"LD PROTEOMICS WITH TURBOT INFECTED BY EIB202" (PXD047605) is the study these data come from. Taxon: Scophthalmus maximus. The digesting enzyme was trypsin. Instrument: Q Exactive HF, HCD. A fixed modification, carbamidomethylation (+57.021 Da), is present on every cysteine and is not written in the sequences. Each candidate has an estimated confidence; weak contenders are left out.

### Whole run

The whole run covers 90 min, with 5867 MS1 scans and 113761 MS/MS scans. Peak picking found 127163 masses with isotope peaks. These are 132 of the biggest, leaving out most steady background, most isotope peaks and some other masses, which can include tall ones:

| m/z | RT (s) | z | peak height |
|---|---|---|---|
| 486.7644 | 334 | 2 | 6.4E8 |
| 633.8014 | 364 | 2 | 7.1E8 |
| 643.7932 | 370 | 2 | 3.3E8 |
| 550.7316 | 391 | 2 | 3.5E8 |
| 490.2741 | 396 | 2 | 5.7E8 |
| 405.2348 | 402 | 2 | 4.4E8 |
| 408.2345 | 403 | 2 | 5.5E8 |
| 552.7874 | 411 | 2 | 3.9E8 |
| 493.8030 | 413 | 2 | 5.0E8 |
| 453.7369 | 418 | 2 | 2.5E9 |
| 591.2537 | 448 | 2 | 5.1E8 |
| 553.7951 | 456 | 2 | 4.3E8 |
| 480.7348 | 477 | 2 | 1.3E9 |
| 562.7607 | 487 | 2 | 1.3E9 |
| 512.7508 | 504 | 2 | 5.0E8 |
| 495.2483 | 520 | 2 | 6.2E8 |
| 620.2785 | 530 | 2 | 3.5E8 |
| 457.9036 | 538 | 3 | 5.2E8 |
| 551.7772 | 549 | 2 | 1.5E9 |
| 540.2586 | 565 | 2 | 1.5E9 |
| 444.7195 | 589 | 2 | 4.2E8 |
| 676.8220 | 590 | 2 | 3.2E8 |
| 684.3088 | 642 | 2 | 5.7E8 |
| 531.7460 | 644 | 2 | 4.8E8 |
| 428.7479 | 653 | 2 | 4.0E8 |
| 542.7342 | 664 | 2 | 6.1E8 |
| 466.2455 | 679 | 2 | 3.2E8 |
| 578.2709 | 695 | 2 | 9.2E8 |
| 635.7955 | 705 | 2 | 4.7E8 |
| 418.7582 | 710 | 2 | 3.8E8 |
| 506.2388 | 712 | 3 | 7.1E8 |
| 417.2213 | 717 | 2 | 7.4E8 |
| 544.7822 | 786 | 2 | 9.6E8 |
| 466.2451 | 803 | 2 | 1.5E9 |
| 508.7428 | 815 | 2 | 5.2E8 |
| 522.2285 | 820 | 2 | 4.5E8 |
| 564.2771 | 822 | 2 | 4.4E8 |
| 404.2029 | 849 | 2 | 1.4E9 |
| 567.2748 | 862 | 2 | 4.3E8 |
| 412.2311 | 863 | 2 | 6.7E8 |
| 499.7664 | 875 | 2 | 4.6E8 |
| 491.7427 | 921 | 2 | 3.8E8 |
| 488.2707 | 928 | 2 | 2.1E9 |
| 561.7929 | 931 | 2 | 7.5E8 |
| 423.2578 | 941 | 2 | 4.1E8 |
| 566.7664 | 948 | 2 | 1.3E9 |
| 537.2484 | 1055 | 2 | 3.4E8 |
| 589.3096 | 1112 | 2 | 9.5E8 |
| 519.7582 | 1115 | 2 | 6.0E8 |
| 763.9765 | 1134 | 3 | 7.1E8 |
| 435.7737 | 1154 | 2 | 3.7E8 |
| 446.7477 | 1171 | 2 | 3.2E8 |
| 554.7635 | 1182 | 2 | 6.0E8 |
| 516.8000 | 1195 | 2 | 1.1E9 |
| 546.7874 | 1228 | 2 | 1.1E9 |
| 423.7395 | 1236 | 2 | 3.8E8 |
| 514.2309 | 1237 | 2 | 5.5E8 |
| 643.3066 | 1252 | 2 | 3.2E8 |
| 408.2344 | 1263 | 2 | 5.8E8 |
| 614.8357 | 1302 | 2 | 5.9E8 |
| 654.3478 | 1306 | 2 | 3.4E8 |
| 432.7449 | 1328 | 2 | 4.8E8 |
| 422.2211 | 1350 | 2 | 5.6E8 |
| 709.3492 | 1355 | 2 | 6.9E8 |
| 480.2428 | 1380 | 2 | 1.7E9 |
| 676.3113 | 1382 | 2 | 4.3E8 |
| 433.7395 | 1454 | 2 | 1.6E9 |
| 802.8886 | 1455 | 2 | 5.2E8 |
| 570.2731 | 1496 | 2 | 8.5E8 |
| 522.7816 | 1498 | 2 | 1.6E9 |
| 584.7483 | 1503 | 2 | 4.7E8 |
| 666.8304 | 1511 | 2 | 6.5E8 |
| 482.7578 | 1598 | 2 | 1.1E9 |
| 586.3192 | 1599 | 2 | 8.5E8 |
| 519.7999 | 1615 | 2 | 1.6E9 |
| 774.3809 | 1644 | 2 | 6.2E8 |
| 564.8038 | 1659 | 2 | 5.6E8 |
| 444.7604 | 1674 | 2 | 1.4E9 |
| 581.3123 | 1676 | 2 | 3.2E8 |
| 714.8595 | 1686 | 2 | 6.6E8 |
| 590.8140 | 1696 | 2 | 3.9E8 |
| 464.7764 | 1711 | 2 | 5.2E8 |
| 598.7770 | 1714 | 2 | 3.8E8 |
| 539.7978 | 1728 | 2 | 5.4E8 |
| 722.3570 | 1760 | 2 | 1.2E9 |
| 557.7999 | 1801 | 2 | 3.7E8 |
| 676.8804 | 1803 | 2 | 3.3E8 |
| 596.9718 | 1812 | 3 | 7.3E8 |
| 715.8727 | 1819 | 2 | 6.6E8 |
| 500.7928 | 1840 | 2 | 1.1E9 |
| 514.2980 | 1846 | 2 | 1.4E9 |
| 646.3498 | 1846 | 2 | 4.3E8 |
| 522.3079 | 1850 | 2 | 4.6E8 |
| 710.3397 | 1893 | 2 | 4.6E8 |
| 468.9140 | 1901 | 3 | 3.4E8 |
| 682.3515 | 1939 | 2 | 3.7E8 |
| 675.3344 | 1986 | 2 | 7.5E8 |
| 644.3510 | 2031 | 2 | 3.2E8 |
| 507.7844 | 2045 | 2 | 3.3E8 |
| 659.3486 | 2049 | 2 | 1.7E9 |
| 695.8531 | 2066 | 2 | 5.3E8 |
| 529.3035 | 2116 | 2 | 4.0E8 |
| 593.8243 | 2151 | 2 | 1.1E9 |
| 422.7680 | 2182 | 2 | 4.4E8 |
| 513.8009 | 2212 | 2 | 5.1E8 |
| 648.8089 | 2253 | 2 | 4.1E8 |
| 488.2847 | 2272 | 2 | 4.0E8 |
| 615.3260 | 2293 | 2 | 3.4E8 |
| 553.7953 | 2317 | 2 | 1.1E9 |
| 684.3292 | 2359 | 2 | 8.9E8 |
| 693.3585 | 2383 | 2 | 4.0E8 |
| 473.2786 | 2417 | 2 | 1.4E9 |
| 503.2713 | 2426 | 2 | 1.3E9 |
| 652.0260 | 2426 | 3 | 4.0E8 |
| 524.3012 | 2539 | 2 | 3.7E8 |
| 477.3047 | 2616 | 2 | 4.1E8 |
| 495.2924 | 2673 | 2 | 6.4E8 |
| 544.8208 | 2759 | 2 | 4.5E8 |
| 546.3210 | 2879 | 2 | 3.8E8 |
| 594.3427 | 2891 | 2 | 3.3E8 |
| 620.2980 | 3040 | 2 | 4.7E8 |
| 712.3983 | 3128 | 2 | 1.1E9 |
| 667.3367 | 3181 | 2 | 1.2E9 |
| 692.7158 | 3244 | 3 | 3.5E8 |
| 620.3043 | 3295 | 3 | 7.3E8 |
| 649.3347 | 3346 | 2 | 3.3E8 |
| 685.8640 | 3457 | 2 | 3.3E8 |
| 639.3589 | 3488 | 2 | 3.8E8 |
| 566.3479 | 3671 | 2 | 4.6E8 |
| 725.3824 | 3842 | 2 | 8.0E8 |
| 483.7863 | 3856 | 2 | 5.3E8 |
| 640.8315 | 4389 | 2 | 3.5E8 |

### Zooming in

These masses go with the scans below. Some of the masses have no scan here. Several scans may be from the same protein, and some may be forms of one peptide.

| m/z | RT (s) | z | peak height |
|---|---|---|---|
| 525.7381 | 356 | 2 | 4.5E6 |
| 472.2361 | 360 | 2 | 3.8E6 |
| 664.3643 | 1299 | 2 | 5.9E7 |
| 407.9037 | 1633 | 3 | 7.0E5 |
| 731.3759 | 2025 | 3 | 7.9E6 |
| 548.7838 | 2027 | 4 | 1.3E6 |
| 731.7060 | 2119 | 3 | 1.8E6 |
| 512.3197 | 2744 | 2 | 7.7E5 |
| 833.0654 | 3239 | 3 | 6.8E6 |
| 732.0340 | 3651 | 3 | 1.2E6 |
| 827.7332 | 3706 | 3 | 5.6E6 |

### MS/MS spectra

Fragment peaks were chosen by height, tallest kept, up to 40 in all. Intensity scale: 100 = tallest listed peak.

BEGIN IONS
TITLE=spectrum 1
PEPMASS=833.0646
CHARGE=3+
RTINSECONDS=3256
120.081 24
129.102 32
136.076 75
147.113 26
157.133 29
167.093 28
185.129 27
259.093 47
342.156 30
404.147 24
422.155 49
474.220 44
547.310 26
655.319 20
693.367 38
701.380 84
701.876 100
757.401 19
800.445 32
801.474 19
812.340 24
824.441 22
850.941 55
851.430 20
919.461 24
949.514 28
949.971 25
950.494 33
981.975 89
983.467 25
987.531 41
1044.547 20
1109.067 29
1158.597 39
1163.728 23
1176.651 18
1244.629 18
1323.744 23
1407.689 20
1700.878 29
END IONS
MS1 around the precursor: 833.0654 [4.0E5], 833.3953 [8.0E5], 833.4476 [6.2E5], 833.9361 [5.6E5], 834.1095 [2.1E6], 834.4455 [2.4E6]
Match: EEYLPATQGLGM(+15.99)FVEVKDPDDK - 60%
Protein: TMED9 HSGP25L2G (tmed9, A0A2U9C509), if the peptide is right
Peak labels: imm F = 120.081, y1-H2O+ = 129.102, imm Y = 136.076, y1+ = 147.113, b2+ = 259.093, b3-H2O+ = 404.147, b3+ = 422.155, y4+ = 474.220, y18++ = 981.975

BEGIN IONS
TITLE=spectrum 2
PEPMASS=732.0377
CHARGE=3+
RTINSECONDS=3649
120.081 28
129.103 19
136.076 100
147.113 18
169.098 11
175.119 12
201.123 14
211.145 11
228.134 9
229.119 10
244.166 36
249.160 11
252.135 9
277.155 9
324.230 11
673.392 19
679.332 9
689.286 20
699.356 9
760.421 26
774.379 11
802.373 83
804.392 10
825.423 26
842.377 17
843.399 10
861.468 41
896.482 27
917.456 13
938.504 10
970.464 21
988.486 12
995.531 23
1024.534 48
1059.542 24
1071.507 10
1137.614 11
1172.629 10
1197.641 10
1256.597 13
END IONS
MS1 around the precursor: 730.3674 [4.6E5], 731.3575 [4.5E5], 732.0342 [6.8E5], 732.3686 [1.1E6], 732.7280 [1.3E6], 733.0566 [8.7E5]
Match: (-17.03)-QREEYLPATQGLGM(+15.99)FVEVK - 90%
Protein: TMED9 HSGP25L2G (tmed9, A0A2U9C509)
Peak labels: imm F = 120.081, y1-H2O+ = 129.103, imm Y = 136.076, y1+ = 147.113, PA internal = 169.098, VE-CO internal = 201.123, LP internal = 211.145, GLG internal = 228.134, VE internal = 229.119, YL-CO internal = 249.160, YL internal = 277.155, b5+ = 689.286, a6+ = 774.379, b6+ = 802.373, y7+ = 825.423, y8+ = 938.504, b8+ = 970.464, y9+ = 995.531, b9+ = 1071.507, b11+ = 1256.597

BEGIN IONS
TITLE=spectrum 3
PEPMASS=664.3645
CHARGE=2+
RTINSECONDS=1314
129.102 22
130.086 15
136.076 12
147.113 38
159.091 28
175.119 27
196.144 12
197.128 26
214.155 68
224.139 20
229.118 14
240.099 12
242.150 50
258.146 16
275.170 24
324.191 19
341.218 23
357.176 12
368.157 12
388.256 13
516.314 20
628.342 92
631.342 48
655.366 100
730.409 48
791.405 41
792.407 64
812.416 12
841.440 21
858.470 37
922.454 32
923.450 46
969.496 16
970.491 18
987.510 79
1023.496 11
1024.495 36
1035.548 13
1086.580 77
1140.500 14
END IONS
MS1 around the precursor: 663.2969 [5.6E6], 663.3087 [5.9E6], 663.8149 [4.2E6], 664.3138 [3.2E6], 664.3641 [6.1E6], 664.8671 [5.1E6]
Match: QLVEQVDQIQK - 99%
Protein: TMED9 HSGP25L2G (tmed9, A0A2U9C509)
Peak labels: y1-H2O+ = 129.102, y1-NH3+ = 130.086, y1+ = 147.113, a2+ = 214.155, b2-H2O+ = 224.139, VE internal = 229.118, b2+ = 242.150, y2-NH3+ = 258.146, y2+ = 275.170, b3-NH3+ = 324.191, b3+ = 341.218, VEQ internal = 357.176, y3+ = 388.256, y4+ = 516.314, y5+ = 631.342, p-H2O++ = 655.366, y6+ = 730.409, b7+ = 812.416, y7-NH3+ = 841.440, y7+ = 858.470, b8-NH3+ = 923.450, y8-H2O+ = 969.496, y8-NH3+ = 970.491, y8+ = 987.510, b9-H2O+ = 1035.548, y9+ = 1086.580

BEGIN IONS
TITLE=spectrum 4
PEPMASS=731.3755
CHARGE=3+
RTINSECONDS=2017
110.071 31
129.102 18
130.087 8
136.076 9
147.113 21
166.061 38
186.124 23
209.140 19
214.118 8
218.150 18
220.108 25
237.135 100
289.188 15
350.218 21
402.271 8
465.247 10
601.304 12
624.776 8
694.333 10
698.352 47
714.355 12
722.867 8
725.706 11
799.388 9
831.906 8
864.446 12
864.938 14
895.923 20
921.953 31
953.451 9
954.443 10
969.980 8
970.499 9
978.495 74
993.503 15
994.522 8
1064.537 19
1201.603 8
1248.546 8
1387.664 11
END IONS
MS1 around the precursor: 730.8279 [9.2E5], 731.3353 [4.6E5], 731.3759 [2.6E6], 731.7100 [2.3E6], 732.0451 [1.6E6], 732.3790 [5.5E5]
Match: VHLDIQVGEHANNYAEIAAK - 99%
Protein: TMED9 HSGP25L2G (tmed9, A0A2U9C509)
Peak labels: imm H = 110.071, y1-H2O+ = 129.102, y1-NH3+ = 130.087, imm Y = 136.076, y1+ = 147.113, a2+ = 209.140, y2+ = 218.150, b2+ = 237.135, y3+ = 289.188, b3+ = 350.218, y4+ = 402.271, b4+ = 465.247, y11++ = 601.304, y13++ = 694.333, y19+++ = 698.352, b13++ = 714.355, p-NH3+++ = 725.706, y15-NH3++ = 799.388, y16++ = 864.446, b16++ = 895.923, y17++ = 921.953, y18-NH3++ = 969.980, y18++ = 978.495, y9+ = 993.503, y10+ = 1064.537, y11+ = 1201.603, y13+ = 1387.664

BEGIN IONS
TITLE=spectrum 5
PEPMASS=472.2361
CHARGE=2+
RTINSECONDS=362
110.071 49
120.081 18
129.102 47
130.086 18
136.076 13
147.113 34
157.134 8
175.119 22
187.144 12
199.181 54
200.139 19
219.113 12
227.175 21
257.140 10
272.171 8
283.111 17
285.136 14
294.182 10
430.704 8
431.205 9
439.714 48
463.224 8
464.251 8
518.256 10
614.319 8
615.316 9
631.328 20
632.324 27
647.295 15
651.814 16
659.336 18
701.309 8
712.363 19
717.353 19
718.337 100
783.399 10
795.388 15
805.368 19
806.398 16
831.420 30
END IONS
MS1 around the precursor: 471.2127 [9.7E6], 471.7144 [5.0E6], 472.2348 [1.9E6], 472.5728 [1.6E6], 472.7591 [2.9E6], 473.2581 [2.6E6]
Match: HFSPADAAK - 90%
Protein: Interferon-induced GTP-binding protein Mx (F2P81_013487, A0A6A4SQY0)
Peak labels: imm H = 110.071, imm F = 120.081, y1-H2O+ = 129.102, y1-NH3+ = 130.086, y1+ = 147.113, y2-H2O+ = 200.139, a2+ = 257.140, b2+ = 285.136, p-H2O++ = 463.224, y7+ = 659.336, y8+ = 806.398

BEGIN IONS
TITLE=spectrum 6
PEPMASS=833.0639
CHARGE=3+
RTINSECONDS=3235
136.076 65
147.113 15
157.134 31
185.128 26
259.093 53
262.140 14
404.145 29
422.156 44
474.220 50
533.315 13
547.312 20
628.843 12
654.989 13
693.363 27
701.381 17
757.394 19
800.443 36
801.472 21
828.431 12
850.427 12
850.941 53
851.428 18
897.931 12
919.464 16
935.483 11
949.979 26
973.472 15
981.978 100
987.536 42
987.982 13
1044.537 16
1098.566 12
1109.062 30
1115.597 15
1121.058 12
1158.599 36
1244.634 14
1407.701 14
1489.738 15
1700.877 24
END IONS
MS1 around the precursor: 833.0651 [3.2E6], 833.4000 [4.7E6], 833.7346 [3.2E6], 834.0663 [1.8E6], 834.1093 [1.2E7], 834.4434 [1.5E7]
Match: EEYLPATQGLGM(+15.99)FVEVKDPDDK - 90%
Protein: TMED9 HSGP25L2G (tmed9, A0A2U9C509)
Peak labels: imm Y = 136.076, y1+ = 147.113, b2+ = 259.093, y2+ = 262.140, b3-H2O+ = 404.145, b3+ = 422.156, y4+ = 474.220, y16++ = 897.931, y18-CH4SO++ = 949.979, y18-NH3++ = 973.472, y18++ = 981.978

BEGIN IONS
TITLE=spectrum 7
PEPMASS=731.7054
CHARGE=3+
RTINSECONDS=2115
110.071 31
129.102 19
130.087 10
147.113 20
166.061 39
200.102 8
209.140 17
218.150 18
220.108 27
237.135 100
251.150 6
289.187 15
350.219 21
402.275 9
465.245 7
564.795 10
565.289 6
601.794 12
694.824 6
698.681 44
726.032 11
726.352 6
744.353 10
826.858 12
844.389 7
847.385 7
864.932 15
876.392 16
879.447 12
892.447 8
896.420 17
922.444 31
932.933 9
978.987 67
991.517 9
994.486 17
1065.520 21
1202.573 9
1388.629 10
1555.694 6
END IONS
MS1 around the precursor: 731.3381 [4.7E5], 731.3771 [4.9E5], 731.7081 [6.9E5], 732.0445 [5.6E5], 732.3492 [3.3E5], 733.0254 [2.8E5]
Against scan 4, the neutral mass is about 0.99 Da heavier. Recurring here: that scan's b2+, b3+, b4+, y1+, y2+, y3+ and y4+. Shifted by that mass, divided by the ion's charge: scan 4's b16++ to 896.420, y9+ to 994.486, y10+ to 1065.520, y11+ to 1202.573, y11++ to 601.794.
Match: VHLDIQVGEHAN(+0.98)NYAEIAAK - 90% or VHLDIQVGEHANN(+0.98)YAEIAAK - 5%
Protein: TMED9 HSGP25L2G (tmed9, A0A2U9C509)
Peak labels for the first candidate: imm H = 110.071, y1-H2O+ = 129.102, y1-NH3+ = 130.087, y1+ = 147.113, a2+ = 209.140, y2+ = 218.150, b2+ = 237.135, HL internal = 251.150, y3+ = 289.187, b3+ = 350.219, y4+ = 402.275, b4+ = 465.245, b10++ = 564.795, y11++ = 601.794, y13++ = 694.824, y19+++ = 698.681, p-NH3+++ = 726.032, y14++ = 744.353, y16++ = 864.932, y8+ = 879.447, b16++ = 896.420, y17++ = 922.444, y18++ = 978.987, b9+ = 991.517, y9+ = 994.486, y10+ = 1065.520, y11+ = 1202.573, y13+ = 1388.629

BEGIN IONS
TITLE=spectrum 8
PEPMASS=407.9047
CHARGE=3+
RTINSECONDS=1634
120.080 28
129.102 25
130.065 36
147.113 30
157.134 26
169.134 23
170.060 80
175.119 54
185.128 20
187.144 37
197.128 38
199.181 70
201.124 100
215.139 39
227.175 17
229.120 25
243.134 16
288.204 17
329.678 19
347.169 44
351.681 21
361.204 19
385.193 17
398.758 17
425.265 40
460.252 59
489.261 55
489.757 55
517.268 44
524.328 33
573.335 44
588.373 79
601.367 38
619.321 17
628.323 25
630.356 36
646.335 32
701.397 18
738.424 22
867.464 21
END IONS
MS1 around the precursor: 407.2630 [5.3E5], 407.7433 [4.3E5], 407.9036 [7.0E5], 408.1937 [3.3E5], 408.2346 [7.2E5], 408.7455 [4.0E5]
Match: LLQEDVVHIR - 99%
Protein: Pleckstrin homology domain containing, family A member 7b (F2P81_004493, A0A6A4T6E1)
Peak labels: y1+ = 175.119, a2+ = 199.181, b2+ = 227.175, y2+ = 288.204, y6-NH3++ = 361.204, y3+ = 425.265, y8-H2O++ = 489.261, y8-NH3++ = 489.757, y4+ = 524.328, y6+ = 738.424, y7+ = 867.464

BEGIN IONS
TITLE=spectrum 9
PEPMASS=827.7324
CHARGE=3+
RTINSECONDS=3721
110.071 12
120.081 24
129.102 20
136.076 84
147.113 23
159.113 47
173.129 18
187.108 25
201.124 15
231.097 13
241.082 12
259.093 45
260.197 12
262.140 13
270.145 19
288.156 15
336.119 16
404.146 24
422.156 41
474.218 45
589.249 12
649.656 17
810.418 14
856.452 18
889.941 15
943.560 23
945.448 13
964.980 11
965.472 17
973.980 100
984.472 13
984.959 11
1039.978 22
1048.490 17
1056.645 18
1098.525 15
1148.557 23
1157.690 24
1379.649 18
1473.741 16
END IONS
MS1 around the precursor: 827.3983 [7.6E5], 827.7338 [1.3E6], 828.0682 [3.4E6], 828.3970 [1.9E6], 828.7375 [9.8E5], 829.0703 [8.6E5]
Compared with scan 6, the neutral mass is about 15.99 Da lighter. The peaks in common include that scan's b2+, b3+, y1+, y2+ and y4+. Shifted by that mass, divided by the ion's charge: scan 6's y16++ to 889.941, y18++ to 973.980.
Match: EEYLPATQGLGMFVEVKDPDDK - 90%
Protein: TMED9 HSGP25L2G (tmed9, A0A2U9C509)
Peak labels: imm F = 120.081, y1-H2O+ = 129.102, imm Y = 136.076, y1+ = 147.113, a2+ = 231.097, b2-H2O+ = 241.082, b2+ = 259.093, y2+ = 262.140, PAT internal = 270.145, b3-H2O+ = 404.146, b3+ = 422.156, y4+ = 474.218, y5+ = 589.249, y16++ = 889.941, y8+ = 945.448, y18-H2O++ = 964.980, y18-NH3++ = 965.472, y18++ = 973.980, y12+ = 1379.649

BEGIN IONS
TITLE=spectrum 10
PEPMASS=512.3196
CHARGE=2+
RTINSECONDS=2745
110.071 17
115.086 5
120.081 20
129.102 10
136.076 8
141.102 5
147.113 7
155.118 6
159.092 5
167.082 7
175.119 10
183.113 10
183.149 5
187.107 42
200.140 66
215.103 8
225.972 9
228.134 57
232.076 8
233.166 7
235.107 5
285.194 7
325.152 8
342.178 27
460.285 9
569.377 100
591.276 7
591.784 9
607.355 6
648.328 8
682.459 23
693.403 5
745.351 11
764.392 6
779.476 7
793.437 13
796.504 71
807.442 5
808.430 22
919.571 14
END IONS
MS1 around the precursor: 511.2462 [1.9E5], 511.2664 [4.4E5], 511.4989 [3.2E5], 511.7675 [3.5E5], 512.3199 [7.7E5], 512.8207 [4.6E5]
Match: NLNIPVVVR - 75%
Protein: Pleckstrin homology domain containing, family A member 7b (F2P81_004493, A0A6A4T6E1), if the peptide is right
Peak labels: y1+ = 175.119, a2+ = 200.140, b2+ = 228.134, y5++ = 285.194, b3-NH3+ = 325.152, b3+ = 342.178, y5+ = 569.377, y6+ = 682.459, y7-NH3+ = 779.476, y7+ = 796.504

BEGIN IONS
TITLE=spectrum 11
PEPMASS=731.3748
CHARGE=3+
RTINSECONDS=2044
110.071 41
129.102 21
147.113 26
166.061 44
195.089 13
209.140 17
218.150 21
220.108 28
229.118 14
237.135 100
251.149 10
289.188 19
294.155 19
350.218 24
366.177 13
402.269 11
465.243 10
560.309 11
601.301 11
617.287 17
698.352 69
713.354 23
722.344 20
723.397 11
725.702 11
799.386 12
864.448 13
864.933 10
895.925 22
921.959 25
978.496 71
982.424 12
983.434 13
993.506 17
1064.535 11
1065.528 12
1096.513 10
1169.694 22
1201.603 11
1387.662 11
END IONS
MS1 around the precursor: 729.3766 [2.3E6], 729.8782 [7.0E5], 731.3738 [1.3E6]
Same precursor as scan 4 and at about the same time. Recurring here: that scan's y10+, y11+, y11++, y13+, y16++, y17++, y18++ and y19+++.
Match: VHLDIQVGEHANNYAEIAAK - 99%
Protein: TMED9 HSGP25L2G (tmed9, A0A2U9C509)
Peak labels: imm H = 110.071, y1-H2O+ = 129.102, y1+ = 147.113, a2+ = 209.140, y2+ = 218.150, LD internal = 229.118, b2+ = 237.135, HL internal = 251.149, y3+ = 289.188, b3+ = 350.218, HLD internal = 366.177, y4+ = 402.269, b4+ = 465.243, b5-H2O+ = 560.309, y11++ = 601.301, y19+++ = 698.352, p-NH3+++ = 725.702, y15-NH3++ = 799.386, y16++ = 864.448, b16++ = 895.925, y17++ = 921.959, y18++ = 978.496, y9+ = 993.506, y10+ = 1064.535, y11+ = 1201.603, y13+ = 1387.662

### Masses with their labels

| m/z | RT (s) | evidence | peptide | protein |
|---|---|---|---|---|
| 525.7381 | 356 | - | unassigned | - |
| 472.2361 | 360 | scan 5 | HFSPADAAK | Interferon-induced GTP-binding protein Mx (A0A6A4SQY0) |
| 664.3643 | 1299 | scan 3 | QLVEQVDQIQK | tmed9 |
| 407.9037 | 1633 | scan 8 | LLQEDVVHIR | Pleckstrin homology domain containing, family A member 7b (A0A6A4T6E1) |
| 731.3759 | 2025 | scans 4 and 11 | VHLDIQVGEHANNYAEIAAK | tmed9 |
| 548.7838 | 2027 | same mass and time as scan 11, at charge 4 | VHLDIQVGEHANNYAEIAAK | tmed9 |
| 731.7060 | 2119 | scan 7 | VHLDIQVGEHAN(+0.98)NYAEIAAK (site uncertain) | tmed9 |
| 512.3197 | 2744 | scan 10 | NLNIPVVVR (uncertain) | Pleckstrin homology domain containing, family A member 7b (A0A6A4T6E1), if the peptide is right |
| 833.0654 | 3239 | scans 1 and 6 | EEYLPATQGLGM(+15.99)FVEVKDPDDK | tmed9 |
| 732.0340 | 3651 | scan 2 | (-17.03)-QREEYLPATQGLGM(+15.99)FVEVK | tmed9 |
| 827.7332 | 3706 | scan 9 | EEYLPATQGLGMFVEVKDPDDK | tmed9 |

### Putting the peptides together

- Scans 2, 3, 4, 6, 7, 9 and 11: 4 peptides of TMED9 HSGP25L2G (tmed9, A0A2U9C509). These scans cover residues 101-124, 168-187 and 199-209 of its 264 residues. Scan 1 may belong here too.